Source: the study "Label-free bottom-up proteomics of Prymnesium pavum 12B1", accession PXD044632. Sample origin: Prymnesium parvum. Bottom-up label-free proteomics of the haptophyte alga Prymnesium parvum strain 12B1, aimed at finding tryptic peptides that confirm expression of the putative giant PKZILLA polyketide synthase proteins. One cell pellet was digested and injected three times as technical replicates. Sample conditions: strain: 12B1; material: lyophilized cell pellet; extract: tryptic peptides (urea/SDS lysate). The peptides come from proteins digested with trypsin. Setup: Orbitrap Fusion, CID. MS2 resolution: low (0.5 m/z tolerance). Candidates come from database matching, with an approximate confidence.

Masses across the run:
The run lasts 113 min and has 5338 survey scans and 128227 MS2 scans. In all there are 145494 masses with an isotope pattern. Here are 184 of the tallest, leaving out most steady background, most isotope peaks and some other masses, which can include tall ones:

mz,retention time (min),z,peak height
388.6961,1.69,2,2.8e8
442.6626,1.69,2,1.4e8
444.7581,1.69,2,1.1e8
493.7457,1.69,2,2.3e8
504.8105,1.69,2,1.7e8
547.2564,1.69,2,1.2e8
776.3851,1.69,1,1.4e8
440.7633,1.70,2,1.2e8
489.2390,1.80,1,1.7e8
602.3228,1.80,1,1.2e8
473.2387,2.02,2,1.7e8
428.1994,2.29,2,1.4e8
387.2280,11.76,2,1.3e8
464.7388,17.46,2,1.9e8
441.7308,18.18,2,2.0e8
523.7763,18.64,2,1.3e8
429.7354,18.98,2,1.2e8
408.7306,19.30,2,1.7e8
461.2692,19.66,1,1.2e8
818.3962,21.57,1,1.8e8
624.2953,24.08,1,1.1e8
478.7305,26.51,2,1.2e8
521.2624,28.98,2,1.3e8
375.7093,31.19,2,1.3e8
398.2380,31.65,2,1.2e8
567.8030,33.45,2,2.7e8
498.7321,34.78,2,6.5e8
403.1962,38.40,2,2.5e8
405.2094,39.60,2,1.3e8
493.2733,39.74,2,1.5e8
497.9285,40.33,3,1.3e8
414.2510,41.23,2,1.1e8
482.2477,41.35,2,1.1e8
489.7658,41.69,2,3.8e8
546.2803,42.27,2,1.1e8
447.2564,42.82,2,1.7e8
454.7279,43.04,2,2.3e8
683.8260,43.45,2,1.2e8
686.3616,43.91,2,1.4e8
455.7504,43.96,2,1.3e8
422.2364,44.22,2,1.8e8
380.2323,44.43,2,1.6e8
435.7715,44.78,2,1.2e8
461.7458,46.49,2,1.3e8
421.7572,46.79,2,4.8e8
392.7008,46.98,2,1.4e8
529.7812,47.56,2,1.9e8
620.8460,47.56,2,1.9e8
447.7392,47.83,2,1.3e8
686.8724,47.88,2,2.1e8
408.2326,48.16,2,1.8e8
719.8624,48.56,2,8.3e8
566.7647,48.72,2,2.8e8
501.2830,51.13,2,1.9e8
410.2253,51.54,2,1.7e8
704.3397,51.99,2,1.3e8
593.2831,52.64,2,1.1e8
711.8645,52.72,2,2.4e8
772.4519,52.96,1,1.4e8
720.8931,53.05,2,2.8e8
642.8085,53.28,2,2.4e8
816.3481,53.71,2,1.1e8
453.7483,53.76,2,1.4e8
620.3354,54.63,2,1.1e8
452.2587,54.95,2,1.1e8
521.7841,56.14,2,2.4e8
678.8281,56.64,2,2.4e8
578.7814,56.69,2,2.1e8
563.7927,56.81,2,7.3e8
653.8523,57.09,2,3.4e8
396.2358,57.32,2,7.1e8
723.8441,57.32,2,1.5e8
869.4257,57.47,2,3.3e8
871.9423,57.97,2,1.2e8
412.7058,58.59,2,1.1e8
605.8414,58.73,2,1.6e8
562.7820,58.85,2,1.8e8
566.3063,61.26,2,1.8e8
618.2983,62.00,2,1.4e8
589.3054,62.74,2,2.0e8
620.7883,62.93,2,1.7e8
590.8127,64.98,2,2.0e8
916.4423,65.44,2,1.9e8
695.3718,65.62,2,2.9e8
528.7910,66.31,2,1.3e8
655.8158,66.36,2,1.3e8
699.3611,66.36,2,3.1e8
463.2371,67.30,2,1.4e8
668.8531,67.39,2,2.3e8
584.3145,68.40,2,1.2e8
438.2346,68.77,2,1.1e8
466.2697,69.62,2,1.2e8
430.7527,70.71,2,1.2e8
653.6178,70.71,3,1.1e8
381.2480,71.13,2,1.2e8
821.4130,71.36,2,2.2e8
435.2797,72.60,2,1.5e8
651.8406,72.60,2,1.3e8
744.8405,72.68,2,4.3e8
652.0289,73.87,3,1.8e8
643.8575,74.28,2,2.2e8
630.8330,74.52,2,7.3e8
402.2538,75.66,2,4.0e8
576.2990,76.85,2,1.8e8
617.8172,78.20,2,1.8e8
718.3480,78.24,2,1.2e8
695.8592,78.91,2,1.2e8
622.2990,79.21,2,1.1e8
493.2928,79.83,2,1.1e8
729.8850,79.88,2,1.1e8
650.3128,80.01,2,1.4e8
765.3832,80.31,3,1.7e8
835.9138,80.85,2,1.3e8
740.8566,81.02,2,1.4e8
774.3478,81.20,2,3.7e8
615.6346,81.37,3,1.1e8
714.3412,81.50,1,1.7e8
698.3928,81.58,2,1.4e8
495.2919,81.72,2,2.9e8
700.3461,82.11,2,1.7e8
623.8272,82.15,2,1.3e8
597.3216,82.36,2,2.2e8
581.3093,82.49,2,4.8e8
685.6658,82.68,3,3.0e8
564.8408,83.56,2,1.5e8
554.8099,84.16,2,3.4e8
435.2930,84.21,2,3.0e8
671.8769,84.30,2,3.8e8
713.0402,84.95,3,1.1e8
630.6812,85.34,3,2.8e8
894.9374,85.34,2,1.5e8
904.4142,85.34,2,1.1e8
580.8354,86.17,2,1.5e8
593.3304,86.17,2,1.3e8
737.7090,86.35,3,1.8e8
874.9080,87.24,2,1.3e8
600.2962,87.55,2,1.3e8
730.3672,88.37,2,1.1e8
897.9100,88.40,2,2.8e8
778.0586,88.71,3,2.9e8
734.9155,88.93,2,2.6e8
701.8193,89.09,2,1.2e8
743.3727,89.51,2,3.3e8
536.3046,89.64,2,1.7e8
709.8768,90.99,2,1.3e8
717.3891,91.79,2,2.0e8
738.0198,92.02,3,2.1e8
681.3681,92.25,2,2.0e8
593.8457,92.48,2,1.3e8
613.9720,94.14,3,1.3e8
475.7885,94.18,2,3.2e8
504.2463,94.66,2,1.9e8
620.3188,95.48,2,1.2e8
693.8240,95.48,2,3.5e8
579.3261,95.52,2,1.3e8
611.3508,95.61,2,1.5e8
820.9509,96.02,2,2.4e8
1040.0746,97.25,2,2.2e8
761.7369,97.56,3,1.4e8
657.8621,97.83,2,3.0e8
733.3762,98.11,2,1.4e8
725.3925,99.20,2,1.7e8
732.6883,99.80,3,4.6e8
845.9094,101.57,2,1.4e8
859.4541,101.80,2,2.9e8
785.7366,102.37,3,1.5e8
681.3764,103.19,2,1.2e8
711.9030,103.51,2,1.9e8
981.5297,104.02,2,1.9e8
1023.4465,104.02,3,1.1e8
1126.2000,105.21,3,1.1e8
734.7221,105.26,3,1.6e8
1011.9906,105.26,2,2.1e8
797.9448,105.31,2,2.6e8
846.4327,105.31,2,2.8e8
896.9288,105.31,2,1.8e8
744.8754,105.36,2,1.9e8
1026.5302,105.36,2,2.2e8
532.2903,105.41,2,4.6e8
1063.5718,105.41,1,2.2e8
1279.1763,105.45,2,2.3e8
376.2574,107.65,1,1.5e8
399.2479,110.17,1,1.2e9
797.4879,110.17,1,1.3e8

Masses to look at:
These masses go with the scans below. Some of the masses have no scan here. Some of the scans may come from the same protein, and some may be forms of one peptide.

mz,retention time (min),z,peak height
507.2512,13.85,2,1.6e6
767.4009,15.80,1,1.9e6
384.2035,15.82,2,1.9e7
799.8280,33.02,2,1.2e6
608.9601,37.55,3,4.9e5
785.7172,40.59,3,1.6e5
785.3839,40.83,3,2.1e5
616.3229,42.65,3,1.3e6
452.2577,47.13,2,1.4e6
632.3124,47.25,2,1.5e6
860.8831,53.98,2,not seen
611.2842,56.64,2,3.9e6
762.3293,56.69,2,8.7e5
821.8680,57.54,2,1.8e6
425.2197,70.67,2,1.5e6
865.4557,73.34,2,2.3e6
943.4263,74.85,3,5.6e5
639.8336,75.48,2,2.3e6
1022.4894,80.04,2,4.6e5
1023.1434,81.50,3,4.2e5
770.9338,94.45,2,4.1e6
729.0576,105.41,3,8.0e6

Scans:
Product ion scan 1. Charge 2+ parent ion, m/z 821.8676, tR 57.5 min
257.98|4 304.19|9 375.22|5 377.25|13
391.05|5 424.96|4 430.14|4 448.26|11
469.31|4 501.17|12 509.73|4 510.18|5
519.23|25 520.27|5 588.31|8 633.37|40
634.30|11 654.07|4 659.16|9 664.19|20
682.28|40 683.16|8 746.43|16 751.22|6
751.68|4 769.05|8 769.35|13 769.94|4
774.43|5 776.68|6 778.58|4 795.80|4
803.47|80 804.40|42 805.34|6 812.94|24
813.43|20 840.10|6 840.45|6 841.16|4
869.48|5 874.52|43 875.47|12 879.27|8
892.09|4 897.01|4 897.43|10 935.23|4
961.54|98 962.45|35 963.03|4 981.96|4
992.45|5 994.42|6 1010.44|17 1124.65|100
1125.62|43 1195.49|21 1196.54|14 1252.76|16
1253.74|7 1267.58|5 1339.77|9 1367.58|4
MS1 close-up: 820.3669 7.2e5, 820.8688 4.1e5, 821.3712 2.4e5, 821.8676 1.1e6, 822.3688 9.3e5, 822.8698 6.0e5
Marked peaks: b3 304.19, y3 377.25, b4 391.05, b5-H2O 430.14, y4 or b5 448.26, b6-H2O 501.17, b6 or y5 519.23, y6 633.37, y6 iso1 634.30, b7-H2O 664.19, b7 682.28, b7 iso1 683.16, y7 746.43, b8-H2O 751.22, b8 769.35, y8 803.47, y8 iso1 804.40, prec-H2O^2+ 812.94, b9 840.45, a10 869.48, y9 874.52, y9 iso1 875.47, b10 897.43, y10 961.54, y10 iso1 962.45, b11-H2O 992.45, b11 1010.44, y11 1124.65, y11 iso1 1125.62, b13 or y12 1195.49, y13 1252.76, y13 iso1 1253.74, y14 1339.77, b15 1367.58
Peptide matches:
1. MGDSGAYSAGINAATEK [very strong]

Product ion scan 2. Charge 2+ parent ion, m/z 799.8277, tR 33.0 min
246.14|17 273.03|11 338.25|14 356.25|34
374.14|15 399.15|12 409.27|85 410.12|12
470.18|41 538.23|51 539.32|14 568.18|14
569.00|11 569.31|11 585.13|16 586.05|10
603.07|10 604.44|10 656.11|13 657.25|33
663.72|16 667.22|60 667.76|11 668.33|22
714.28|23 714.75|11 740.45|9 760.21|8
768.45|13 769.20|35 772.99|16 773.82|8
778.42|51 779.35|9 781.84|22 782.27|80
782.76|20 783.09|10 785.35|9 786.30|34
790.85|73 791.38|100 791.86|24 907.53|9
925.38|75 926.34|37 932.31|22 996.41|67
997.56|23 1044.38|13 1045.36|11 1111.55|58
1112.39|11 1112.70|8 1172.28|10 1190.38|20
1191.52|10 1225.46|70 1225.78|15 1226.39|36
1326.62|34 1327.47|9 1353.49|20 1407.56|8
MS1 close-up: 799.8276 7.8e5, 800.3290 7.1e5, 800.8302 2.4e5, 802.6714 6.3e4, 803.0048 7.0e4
Marked peaks: y2 246.14, b3 273.03, b4 374.14, y3 409.27, y3 iso1 410.12, b5-H2O 470.18, y4 538.23, y4 iso1 539.32, b6-H2O 585.13, b7-NH3 657.25, y11^2+ 663.72, y5 667.22, y12^2+ 714.28, b8-H2O 785.35, b8-NH3 786.30, prec-H2O^2+ 790.85, y7 925.38, y7 iso1 926.34, b9 932.31, y8 996.41, y8 iso1 997.56, b10-NH3 1044.38, b10-NH3 iso1 1045.36, y9 1111.55, y9 iso1 1112.39, b11 1190.38, b11 iso1 1191.52, y10 1225.46, y11 1326.62, y11 iso1 1327.47, b12 1353.49, b13-NH3 1407.56
Peptide matches:
1. GNTTNDAEEEEYAR [very strong]

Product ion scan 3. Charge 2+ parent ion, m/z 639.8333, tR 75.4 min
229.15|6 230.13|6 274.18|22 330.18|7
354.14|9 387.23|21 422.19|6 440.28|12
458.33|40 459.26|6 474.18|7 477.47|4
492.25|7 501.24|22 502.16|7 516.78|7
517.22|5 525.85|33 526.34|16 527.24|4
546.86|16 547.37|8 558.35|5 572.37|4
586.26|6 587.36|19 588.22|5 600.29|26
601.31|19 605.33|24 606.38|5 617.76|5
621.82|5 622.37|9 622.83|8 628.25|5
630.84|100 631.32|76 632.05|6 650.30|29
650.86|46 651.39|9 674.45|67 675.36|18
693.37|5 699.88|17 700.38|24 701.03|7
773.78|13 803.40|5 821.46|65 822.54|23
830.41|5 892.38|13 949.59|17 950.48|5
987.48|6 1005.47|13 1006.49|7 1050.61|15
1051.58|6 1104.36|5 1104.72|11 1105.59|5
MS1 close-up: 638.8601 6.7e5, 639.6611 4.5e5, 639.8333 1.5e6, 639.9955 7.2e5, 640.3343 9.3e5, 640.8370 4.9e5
Marked peaks: b2 229.15, y2 274.18, b3 330.18, y3 387.23, b4-H2O or y4-H2O 440.28, y4 458.33, y4 iso1 459.26, y9^2+ 525.85, y5 or b5-H2O 587.36, b5 605.33, b5 iso1 606.38, prec-H2O^2+ 630.84, y6 674.45, y7 821.46, y7 iso1 822.54, b8 892.38, y8 949.59, y8 iso1 950.48, b9-H2O 987.48, b9 1005.47, b9 iso1 1006.49, y9 1050.61, y9 iso1 1051.58, b10 1104.72, b10 iso1 1105.59
Peptide matches:
1. IDTQFSEAIVR [very strong]

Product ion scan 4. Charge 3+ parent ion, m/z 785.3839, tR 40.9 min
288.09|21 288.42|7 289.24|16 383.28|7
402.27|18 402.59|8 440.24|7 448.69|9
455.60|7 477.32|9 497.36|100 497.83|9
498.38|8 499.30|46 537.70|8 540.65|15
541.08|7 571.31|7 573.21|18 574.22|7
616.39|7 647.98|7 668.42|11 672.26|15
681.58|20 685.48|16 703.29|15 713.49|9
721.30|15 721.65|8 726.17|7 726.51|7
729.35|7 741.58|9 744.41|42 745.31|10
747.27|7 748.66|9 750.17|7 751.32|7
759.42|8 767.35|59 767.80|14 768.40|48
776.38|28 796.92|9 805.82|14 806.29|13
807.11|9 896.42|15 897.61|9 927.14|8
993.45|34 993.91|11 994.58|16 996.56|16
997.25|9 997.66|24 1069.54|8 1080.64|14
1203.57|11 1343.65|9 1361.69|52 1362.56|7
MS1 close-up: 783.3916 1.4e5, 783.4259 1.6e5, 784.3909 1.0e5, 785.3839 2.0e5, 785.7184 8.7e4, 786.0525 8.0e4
Marked peaks: y9^2+ 497.36, b8 616.39, b17^2+ 681.58, b10-H2O 726.51, b10 744.41, b10 iso1 745.31, y15-H2O^2+ 748.66, y16^2+ 805.82, y8 896.42, y8 iso1 897.61, y20^2+ 927.14, y9 993.45, y10 1080.64, b15 1203.57, b17-H2O 1343.65, b17 1361.69, b17 iso1 1362.56
Peptide matches:
1. TASGGQGGGAPPPPAASPPPQAQAER [strong]

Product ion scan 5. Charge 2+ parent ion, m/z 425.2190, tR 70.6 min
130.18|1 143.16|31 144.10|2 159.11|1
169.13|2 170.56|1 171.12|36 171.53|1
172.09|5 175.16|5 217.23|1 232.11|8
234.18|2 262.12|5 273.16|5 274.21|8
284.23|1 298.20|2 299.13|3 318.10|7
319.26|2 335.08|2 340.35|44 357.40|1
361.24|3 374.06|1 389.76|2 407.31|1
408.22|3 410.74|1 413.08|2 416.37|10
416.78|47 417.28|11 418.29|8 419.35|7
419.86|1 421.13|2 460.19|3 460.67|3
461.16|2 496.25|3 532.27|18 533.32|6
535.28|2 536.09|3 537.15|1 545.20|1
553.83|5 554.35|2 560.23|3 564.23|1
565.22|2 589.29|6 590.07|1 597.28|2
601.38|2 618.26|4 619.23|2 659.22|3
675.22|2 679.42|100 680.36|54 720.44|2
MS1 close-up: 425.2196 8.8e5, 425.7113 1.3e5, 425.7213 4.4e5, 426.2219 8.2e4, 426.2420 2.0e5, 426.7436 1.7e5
Marked peaks: a2 143.16, b2 171.12, y1 175.16, y2 232.11, b3 318.10, y5^2+ 340.35, prec-H2O^2+ 416.37, y4 532.27, y4 iso1 533.32, b5 618.26, b5 iso1 619.23, y5 679.42, y5 iso1 680.36
Peptide matches:
1. AVFNWGR [very strong]

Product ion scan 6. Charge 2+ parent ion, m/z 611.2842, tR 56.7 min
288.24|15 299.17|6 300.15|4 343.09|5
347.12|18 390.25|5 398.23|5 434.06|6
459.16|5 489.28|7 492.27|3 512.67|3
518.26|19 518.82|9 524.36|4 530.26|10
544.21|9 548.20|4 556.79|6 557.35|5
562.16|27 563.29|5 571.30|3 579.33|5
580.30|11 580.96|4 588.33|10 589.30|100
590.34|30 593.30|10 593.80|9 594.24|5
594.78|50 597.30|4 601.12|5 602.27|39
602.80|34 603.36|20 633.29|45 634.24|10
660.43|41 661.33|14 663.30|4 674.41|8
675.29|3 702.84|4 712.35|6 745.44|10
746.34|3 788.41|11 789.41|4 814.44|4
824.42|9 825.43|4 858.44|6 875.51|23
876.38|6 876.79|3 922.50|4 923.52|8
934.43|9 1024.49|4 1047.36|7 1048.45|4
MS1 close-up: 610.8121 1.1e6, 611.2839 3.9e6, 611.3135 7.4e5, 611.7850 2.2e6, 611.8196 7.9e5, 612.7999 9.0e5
Marked peaks: y2 288.24, b3 347.12, b4 434.06, y4 492.27, y9^2+ 518.26, b5-H2O 544.21, b5 562.16, b5 iso1 563.29, y5 589.30, y5 iso1 590.34, prec-H2O^2+ 602.27, b6 633.29, b6 iso1 634.24, y6 660.43, y6 iso1 661.33, b7-H2O 712.35, y7 788.41, y7 iso1 789.41, y8-NH3 858.44, y8 875.51, y8 iso1 876.38, b9 934.43
Peptide matches:
1. DAC[+57.0215]SQAPGFIR [very strong]

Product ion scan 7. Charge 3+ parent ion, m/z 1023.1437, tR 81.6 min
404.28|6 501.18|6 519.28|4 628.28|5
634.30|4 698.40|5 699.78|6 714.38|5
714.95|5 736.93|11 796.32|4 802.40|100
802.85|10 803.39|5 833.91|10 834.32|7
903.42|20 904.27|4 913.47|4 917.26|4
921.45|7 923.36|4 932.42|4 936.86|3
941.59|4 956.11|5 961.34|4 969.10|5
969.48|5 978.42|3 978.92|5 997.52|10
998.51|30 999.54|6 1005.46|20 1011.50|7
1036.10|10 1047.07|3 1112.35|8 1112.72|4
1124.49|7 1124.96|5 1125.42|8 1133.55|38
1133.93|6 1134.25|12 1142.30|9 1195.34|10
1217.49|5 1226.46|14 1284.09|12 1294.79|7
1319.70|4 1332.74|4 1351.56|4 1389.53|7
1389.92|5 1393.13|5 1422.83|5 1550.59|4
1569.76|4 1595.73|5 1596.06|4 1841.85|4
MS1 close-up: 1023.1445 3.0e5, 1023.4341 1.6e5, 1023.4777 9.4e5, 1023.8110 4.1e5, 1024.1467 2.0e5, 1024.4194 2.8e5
Marked peaks: y3 404.28, y4 519.28, y5 634.30, y7 802.40, b16^2+ 921.45, y16^2+ 936.86, b17-H2O^2+ 969.48, y9 998.51, y9 iso1 999.54, y10 1112.35, b20^2+ 1133.55, b11 1195.34, b22^2+ 1217.49, y11 1226.46, y22^2+ 1284.09, y23^2+ 1319.70, b24^2+ 1332.74, y12 1389.53, y24^2+ 1393.13, b13 1422.83, b14 1550.59, b16 1841.85
Peptide matches:
1. APNFAPEHMSIVQQQYNNPVPADDQTR [very strong]

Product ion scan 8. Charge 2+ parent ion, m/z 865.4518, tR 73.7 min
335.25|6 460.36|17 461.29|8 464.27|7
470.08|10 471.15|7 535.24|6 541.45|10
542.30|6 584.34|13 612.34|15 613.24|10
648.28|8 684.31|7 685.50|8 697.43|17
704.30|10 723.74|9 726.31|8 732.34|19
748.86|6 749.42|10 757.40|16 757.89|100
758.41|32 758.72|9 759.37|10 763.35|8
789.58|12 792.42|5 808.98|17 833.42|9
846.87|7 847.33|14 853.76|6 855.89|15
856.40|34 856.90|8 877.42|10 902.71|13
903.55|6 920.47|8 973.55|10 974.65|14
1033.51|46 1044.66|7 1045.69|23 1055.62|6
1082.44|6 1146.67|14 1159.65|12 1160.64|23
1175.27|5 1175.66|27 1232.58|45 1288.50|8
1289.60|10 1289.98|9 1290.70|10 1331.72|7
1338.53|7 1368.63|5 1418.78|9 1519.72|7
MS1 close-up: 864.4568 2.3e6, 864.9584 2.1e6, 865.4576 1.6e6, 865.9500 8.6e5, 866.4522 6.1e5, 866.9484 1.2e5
Marked peaks: y3 335.25, y4 464.27, y5 535.24, b6 584.34, y6 648.28, b7 697.43, y7 763.35, y16^2+ 808.98, prec-H2O^2+ 856.40, y8 877.42, y10 1033.51, b11 1082.44, y11 1146.67, y13 1331.72, y14 1418.78, y15 1519.72
Peptide matches:
1. LPTSGQIGVNDLAETSK [strong]

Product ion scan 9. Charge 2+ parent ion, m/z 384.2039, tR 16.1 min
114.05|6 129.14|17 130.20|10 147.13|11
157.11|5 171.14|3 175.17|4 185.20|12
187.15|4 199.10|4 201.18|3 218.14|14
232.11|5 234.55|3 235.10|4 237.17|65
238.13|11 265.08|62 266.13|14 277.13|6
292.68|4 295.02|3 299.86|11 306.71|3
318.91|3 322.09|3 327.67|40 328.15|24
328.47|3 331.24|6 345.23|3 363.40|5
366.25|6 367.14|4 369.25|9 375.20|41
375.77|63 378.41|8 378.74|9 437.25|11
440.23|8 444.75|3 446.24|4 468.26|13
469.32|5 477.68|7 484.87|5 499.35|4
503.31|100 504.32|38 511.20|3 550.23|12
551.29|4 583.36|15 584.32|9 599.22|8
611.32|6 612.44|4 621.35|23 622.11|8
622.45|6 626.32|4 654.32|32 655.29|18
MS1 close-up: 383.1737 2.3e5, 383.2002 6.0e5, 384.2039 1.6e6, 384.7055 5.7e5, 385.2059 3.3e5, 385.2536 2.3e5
Marked peaks: b1 114.05, y1-H2O 129.14, y1 147.13, a2 157.11, b2 185.20, y2-NH3 201.18, y2 218.14, y6^2+ 327.67, y3 331.24, prec-H2O^2+ 375.20, b4 437.25, y4 468.26, y4 iso1 469.32, b5 550.23, b5 iso1 551.29, y5 583.36, b6 621.35, y6 654.32, y6 iso1 655.29
Peptide matches:
1. [+42.0106]-AADHIAK [very strong]

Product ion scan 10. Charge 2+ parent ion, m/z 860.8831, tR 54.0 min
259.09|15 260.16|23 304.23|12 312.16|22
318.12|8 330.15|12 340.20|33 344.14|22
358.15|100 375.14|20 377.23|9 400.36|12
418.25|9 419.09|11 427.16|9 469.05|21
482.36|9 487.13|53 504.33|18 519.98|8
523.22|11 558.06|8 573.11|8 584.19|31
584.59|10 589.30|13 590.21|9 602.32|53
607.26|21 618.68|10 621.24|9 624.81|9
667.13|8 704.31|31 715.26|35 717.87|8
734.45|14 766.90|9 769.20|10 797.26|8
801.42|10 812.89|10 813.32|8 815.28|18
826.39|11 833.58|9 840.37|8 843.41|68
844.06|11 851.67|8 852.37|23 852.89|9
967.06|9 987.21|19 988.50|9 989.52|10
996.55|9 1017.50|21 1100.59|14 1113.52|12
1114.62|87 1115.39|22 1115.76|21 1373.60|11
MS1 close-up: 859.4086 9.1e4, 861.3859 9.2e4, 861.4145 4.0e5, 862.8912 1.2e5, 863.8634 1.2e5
Marked peaks: y2 304.23, b3 318.12, y3 419.09, y10^2+ 558.06, b5-H2O 589.30, b5 607.26, y5 621.24, b6 704.31, y6 734.45, y13^2+ 766.90, b7 801.42, y7 833.58, y9 1017.50, b10 1100.59, y10 1114.62
Peptide matches:
1. TSEC[+57.0215]EPPSVITTDER [very strong]

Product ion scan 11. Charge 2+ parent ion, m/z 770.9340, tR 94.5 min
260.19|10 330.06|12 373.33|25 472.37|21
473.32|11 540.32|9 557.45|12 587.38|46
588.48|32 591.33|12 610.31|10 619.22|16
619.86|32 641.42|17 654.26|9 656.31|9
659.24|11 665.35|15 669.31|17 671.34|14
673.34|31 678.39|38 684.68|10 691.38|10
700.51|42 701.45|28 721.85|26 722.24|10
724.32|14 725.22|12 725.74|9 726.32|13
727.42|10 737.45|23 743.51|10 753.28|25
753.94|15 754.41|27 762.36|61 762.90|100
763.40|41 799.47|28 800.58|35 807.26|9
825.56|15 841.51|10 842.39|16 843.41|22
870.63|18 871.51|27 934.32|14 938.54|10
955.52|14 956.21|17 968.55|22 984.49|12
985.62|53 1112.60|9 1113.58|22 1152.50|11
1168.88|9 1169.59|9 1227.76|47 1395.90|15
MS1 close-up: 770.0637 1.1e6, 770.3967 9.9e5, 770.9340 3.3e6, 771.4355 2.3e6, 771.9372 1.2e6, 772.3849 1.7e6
Marked peaks: y2 260.19, y3 373.33, y4 472.37, b5-NH3 540.32, y5 587.38, b6-NH3 654.26, b6 671.34, y12^2+ 678.39, y6 700.51, b7-H2O 724.32, prec-H2O^2+ 762.36, prec-NH3^2+ 762.90, y7 799.47, b8 841.51, y8 870.63, y9 984.49, y10 1112.60
Peptide matches:
1. VSQNQNAVIDVLLK [very strong]

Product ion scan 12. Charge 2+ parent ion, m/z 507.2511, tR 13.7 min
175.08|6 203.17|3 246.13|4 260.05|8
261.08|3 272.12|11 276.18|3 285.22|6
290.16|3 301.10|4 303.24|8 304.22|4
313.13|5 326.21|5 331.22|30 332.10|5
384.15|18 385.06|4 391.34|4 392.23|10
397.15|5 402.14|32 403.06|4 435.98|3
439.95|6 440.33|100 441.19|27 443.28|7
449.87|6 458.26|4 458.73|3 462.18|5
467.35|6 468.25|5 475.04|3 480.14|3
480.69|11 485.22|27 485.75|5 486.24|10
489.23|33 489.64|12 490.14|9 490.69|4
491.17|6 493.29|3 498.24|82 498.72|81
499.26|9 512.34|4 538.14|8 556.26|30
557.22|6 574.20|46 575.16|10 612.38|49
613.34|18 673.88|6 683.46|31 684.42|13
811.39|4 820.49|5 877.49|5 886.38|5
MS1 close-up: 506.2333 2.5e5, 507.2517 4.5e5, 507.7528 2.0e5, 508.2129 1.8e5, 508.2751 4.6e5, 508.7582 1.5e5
Marked peaks: b2 203.17, b3 260.05, y2 272.12, a4 303.24, b4-H2O 313.13, y3-NH3 326.21, b4 331.22, b5-H2O 384.15, b5-H2O iso1 385.06, b5 402.14, b5 iso1 403.06, y4 440.33, y4 iso1 441.19, b6-H2O 485.22, prec-H2O^2+ 498.24, b7-H2O 556.26, b7-H2O iso1 557.22, b7 574.20, b7 iso1 575.16, y6 612.38, y6 iso1 613.34, y7 683.46, y7 iso1 684.42
Peptide matches:
1. SDGAATAPAPR [very strong]

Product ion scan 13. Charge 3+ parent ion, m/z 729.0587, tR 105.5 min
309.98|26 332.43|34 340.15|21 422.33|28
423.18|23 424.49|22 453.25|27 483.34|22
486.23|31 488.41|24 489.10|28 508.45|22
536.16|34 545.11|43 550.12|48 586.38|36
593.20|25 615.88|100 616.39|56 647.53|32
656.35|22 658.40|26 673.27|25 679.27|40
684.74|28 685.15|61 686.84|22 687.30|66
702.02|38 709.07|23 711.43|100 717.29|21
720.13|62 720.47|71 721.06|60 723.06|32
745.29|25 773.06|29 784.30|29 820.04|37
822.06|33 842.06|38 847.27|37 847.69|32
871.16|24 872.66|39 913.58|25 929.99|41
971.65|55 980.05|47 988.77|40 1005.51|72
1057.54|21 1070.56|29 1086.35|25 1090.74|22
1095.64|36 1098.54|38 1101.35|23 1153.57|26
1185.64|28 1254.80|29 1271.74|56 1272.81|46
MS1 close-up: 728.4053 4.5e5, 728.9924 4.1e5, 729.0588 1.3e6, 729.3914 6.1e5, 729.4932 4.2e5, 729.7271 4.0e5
Marked peaks: no assignments
Peptide matches: not identified

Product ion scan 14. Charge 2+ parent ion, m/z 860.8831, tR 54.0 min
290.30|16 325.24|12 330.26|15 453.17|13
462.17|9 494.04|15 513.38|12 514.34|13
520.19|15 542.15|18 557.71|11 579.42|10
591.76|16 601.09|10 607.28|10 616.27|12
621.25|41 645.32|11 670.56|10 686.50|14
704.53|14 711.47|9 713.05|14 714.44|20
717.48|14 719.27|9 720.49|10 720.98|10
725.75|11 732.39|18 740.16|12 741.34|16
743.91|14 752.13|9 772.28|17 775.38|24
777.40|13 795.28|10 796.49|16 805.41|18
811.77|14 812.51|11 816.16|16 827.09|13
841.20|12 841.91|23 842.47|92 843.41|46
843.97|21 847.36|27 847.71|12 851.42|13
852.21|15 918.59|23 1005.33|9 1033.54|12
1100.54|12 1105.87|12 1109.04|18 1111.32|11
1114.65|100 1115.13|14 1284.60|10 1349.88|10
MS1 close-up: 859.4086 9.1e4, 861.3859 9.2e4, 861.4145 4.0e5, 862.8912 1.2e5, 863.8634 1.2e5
The same precursor as scan 10 and at about the same time. Shared peaks include scan 10's b5, b10, y5 and y10.
Marked peaks: y4 520.19, b5 607.28, y5 621.25, b10 1100.54, y10 1114.65, b12-H2O 1284.60
Peptide matches:
1. TSEC[+57.0215]EPPSVITTDER [strong]

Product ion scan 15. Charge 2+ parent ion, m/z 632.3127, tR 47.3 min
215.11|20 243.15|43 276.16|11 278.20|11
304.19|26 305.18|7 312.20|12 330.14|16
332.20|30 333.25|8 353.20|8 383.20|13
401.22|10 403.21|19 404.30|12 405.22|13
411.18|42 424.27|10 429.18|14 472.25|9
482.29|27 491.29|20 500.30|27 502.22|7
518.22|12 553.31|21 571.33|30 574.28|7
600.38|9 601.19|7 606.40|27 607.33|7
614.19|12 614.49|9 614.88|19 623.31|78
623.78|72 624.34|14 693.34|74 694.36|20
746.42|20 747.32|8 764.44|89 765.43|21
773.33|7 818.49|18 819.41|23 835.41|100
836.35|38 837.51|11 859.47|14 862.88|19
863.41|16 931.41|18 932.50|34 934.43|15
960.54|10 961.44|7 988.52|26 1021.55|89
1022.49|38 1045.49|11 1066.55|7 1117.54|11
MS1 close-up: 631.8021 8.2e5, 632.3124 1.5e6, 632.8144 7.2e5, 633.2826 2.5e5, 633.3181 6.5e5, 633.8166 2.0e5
Marked peaks: a2 215.11, b2 243.15, y2 278.20, b3-H2O 312.20, b3 330.14, a4 401.22, b4-H2O 411.18, b4 429.18, a5 472.25, b5-H2O 482.29, y5 491.29, b5 500.30, y11-H2O^2+ 502.22, b6-H2O 553.31, b6 571.33, y6 606.40, y6 iso1 607.33, prec-H2O^2+ 623.31, y7 693.34, y7 iso1 694.36, y8-H2O 746.42, y8 764.44, y8 iso1 765.43, b8 773.33, y9 835.41, y9 iso1 836.35, a10 859.47, y10 934.43, y11 1021.55, y11 iso1 1022.49, b12 1117.54
Peptide matches:
1. LESVAASDGGVMK [very strong]

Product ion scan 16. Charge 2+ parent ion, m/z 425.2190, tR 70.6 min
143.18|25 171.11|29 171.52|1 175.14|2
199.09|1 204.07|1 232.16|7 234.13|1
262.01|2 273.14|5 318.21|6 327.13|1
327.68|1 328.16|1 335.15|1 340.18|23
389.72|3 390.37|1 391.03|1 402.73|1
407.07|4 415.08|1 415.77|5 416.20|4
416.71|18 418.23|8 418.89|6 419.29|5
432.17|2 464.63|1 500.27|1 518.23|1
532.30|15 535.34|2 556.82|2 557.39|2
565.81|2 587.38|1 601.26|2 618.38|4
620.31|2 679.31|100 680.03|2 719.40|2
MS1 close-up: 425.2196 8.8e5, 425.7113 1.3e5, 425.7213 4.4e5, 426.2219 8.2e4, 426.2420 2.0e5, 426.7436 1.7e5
The same precursor as scan 5 and at about the same time. Recurring here: scan 5's b2, b3, b5, y1, y2, y4, y5 and y5^2+.
Marked peaks: a2 143.18, b2 171.11, y1 175.14, y2 232.16, b3 318.21, y5^2+ 340.18, y6^2+ 389.72, prec-H2O^2+ 416.20, y3 418.23, y4 532.30, b5 618.38, y5 679.31
Peptide matches:
1. AVFNWGR [very strong]

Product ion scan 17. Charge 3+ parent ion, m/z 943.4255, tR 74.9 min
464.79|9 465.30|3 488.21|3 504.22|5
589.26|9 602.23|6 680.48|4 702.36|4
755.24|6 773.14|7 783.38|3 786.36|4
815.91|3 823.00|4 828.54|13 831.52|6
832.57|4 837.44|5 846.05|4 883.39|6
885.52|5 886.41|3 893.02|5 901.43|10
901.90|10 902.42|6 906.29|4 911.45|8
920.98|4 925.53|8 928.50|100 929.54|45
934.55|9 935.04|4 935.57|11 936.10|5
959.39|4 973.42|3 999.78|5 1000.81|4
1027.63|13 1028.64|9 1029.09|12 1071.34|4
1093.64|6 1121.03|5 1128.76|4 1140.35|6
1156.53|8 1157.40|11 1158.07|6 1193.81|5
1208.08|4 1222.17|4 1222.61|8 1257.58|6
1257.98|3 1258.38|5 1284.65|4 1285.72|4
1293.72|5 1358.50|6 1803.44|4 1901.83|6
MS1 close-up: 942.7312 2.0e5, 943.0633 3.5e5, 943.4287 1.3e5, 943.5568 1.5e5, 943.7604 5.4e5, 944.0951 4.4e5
Marked peaks: y8^2+ 464.79, y4 488.21, y5 589.26, y6 702.36, b8-H2O 755.24, b8 773.14, y7 831.52, b19^2+ 901.43, y8-NH3 911.45, y8 928.50, y8 iso1 929.54, y18^2+ 935.57, b10 959.39, y9 1027.63, y10 1156.53, y22^2+ 1157.40, y23^2+ 1222.17, y24^2+ 1257.58, y12 1284.65, y12 iso1 1285.72, b14 1358.50
Peptide matches:
1. GGEAAEEEGEGGERGEGAEVPELTLAER [very strong]

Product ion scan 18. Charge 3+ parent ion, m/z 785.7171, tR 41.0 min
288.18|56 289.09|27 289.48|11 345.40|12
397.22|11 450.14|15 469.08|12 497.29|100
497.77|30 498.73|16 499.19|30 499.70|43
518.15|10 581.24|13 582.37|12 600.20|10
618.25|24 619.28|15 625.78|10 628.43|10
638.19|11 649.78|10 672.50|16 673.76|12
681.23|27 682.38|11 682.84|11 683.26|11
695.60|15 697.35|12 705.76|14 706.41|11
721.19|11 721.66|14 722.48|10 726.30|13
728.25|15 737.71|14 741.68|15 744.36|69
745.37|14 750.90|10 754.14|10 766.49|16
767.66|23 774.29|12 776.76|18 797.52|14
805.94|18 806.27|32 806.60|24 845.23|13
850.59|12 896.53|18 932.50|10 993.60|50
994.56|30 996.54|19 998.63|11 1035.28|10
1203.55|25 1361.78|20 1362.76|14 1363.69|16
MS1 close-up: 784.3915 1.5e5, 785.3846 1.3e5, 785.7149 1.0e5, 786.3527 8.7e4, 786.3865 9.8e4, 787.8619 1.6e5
Marked peaks: y9^2+ 497.29, b16^2+ 638.19, b17-H2O^2+ 672.50, b10 744.36, b10 iso1 745.37, y16^2+ 806.27, y8 896.53, y9 993.60, y9 iso1 994.56, b15 1203.55, b17 1361.78, b17 iso1 1362.76
Peptide matches:
1. TASGGQGGGAPPPPAASPPPQAQAER isolated at M+1 [weak]

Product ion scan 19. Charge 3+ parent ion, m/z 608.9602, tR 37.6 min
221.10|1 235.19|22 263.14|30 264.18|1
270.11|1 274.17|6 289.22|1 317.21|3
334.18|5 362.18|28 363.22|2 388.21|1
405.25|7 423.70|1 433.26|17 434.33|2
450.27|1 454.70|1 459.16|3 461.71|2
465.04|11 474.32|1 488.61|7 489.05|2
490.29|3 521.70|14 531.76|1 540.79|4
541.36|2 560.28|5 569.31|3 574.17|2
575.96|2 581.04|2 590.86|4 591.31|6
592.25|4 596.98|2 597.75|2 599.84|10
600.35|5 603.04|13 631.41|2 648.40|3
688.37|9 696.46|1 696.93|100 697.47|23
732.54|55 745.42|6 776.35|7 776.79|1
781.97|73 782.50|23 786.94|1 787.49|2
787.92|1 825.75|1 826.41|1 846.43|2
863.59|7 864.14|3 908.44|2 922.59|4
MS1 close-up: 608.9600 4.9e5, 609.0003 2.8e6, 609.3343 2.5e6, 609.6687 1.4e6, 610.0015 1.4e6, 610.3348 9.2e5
Marked peaks: y2 274.17, b7^2+ 334.18, b9^2+ 405.25, b11^2+ 490.29, b12^2+ 540.79, b13^2+ 569.31, prec-H2O^3+ 603.04, y6 631.41, y7 688.37, y8 745.42, b18^2+ 776.35
Peptide matches:
1. AGC[+57.0215]AVHAAAVATGGGDNAVR [very strong]

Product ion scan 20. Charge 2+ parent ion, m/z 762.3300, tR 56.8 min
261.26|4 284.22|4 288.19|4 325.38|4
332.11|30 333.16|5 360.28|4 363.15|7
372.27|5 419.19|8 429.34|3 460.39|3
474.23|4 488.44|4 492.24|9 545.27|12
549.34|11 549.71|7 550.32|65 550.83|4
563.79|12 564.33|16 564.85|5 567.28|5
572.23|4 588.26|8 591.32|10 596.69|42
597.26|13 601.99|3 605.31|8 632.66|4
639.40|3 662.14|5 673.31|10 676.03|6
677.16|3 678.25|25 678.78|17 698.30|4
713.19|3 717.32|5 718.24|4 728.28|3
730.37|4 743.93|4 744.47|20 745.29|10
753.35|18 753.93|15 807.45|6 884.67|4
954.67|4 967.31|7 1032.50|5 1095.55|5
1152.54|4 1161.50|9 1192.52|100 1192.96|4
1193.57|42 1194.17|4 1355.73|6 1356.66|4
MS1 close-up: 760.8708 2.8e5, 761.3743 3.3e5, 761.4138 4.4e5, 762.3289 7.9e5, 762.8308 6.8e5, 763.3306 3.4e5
Marked peaks: b3 332.11, y3 363.15, b4 429.34, y4-H2O 474.23, y4 492.24, y5 591.32, y10^2+ 596.69, y11^2+ 678.25, b6 717.32, prec-H2O^2+ 753.35, y7 807.45, y8 967.31, b9 1032.50, y9 1095.55, b10 1161.50, y10 1192.52, y11 1355.73, y11 iso1 1356.66
Peptide matches:
1. PAYPQC[+57.0215]TDVEMGR [very strong]

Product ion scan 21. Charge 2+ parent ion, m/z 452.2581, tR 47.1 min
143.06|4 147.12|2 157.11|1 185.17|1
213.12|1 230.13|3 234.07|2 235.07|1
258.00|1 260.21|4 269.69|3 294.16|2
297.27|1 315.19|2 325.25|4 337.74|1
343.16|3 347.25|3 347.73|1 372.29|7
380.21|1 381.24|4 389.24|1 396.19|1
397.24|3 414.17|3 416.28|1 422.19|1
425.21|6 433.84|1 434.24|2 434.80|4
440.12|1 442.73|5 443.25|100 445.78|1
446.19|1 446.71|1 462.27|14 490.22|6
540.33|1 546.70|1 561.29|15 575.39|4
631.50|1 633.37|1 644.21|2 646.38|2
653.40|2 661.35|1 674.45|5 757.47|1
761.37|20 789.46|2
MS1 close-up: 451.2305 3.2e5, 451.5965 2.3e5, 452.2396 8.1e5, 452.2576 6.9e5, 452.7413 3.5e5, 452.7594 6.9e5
Marked peaks: b2 230.13, y2 234.07, y3 347.25, b4-NH3 425.21, prec-H2O^2+ 443.25, y4 462.27, y5 575.39, y6 674.45
Peptide matches:
1. QTVIDLSK [strong]

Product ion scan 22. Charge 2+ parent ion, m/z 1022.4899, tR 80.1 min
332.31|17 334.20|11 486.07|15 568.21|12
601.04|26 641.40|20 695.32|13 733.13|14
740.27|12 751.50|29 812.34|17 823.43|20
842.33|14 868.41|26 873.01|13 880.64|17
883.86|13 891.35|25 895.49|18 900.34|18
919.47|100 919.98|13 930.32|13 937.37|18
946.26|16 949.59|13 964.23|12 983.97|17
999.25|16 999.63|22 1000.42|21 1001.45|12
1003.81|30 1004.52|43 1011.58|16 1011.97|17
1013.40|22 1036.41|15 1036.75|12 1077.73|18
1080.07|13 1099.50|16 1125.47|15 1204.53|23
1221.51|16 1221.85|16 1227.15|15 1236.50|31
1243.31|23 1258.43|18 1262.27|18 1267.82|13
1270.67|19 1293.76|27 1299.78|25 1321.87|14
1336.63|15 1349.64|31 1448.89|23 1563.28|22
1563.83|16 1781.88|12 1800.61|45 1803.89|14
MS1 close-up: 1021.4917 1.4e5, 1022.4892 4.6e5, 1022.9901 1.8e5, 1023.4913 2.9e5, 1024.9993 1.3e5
Marked peaks: b3 334.20, a5 568.21, b6 695.32, b7 823.43, y17^2+ 891.35, y8 919.47, prec-H2O^2+ 1013.40, b10-H2O 1036.41, b11 1125.47, b12-H2O or y12-NH3 1204.53, y12 1221.51, y13 1349.64, y15 1563.83, y17 1781.88
Peptide matches:
1. YVAFDVQGSSAPVQTTSMR [very strong]

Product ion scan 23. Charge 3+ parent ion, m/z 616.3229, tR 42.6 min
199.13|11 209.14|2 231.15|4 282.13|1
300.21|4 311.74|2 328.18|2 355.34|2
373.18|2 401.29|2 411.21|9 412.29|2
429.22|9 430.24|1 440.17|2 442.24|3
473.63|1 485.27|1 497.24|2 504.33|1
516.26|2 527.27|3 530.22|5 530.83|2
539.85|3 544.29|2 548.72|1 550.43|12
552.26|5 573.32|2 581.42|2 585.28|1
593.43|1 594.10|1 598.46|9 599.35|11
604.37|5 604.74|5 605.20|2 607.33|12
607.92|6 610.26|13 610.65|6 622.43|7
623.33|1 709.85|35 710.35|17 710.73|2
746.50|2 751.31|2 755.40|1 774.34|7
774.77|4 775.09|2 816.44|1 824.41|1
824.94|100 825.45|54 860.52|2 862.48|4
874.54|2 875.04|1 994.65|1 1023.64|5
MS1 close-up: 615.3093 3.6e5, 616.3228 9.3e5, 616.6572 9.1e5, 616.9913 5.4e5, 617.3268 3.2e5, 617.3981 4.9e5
Marked peaks: b2 199.13, b3 300.21, y3 355.34, b4-H2O 411.21, b4-H2O iso1 412.29, b4 429.22, b4 iso1 430.24, b11-H2O^2+ 539.85, y16^3+ 550.43, a6 599.35, y6 622.43, y6 iso1 623.33, y14^2+ 709.85, y15^2+ 774.34, y16^2+ 824.94, y9-NH3 862.48, y17^2+ 874.54
Peptide matches:
1. VVTEPTQVNGAEPAVAHK [very strong]

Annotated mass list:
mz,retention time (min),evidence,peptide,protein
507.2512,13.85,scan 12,SDGAATAPAPR,VTT domain-containing protein (A0AB34IZY5)
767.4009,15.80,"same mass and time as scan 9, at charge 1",[+42.0106]-AADHIAK,Peptidylprolyl isomerase (A0AB34JIT5)
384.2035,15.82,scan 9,[+42.0106]-AADHIAK,Peptidylprolyl isomerase (A0AB34JIT5)
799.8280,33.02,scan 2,GNTTNDAEEEEYAR,Calx-beta domain-containing protein (A0AB34JHG7)
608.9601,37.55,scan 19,AGC[+57.0215]AVHAAAVATGGGDNAVR,UBA domain-containing protein (A0AB34K7I9)
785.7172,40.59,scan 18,TASGGQGGGAPPPPAASPPPQAQAER isolated at M+1 (uncertain),"UBA domain-containing protein (A0AB34K7I9), if the peptide is right"
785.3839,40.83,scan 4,TASGGQGGGAPPPPAASPPPQAQAER,UBA domain-containing protein (A0AB34K7I9)
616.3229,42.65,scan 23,VVTEPTQVNGAEPAVAHK,Calx-beta domain-containing protein (A0AB34JHG7)
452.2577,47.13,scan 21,QTVIDLSK,VTT domain-containing protein (A0AB34IZY5)
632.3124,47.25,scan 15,LESVAASDGGVMK,Uncharacterized protein (A0AB34K1P7)
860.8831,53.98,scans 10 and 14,TSEC[+57.0215]EPPSVITTDER,Inositol phosphatase domain-containing protein (A0AB34IIJ2)
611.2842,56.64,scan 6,DAC[+57.0215]SQAPGFIR,Uncharacterized protein (A0AB34K1P7)
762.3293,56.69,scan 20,PAYPQC[+57.0215]TDVEMGR,Uncharacterized protein (A0AB34K1P7)
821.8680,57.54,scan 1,MGDSGAYSAGINAATEK,V-type proton ATPase subunit G (A0AB34K674)
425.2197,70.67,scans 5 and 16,AVFNWGR,Calx-beta domain-containing protein (A0AB34JHG7)
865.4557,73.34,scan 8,LPTSGQIGVNDLAETSK,Uncharacterized protein (A0AB34JZ59)
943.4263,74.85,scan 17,GGEAAEEEGEGGERGEGAEVPELTLAER,Arf-GAP domain-containing protein (A0AB34J429)
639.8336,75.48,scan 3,IDTQFSEAIVR,Calx-beta domain-containing protein (A0AB34JHG7)
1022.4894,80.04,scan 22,YVAFDVQGSSAPVQTTSMR,Uncharacterized protein (A0AB34JRD2)
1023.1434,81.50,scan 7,APNFAPEHMSIVQQQYNNPVPADDQTR,Uncharacterized protein (A0AB34JZ59)
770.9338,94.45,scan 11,VSQNQNAVIDVLLK,V-type proton ATPase subunit G (A0AB34K674)
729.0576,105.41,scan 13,not assigned,-

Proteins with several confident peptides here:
- Scans 1 and 11: 2 peptides of V-type proton ATPase subunit G (AB1Y20_000924, A0AB34K674). These scans cover residues 87-103 and 112-125 of its 132 residues.
- Scans 2, 3, 5, 16 and 23: 4 peptides of Calx-beta domain-containing protein (AB1Y20_022527, A0AB34JHG7). These scans cover residues 458-464, 514-531, 582-592 and 595-608 of its 860 residues.
- Scans 4 and 19: 2 peptides of UBA domain-containing protein (AB1Y20_000112, A0AB34K7I9). These scans cover residues 119-138 and 513-538 of its 572 residues. Scan 18 may belong here too.
- Scans 6, 15 and 20: 3 peptides of Uncharacterized protein (AB1Y20_015700, A0AB34K1P7). These scans cover residues 15-27, 100-112 and 122-132 of its 640 residues.
- Scans 7 and 8: 2 peptides of Uncharacterized protein (AB1Y20_014951, A0AB34JZ59). These scans cover residues 226-252 and 573-589 of its 781 residues.
- Scans 12 and 21: 2 peptides of VTT domain-containing protein (AB1Y20_007011, A0AB34IZY5). These scans cover residues 31-41 and 114-121 of its 326 residues.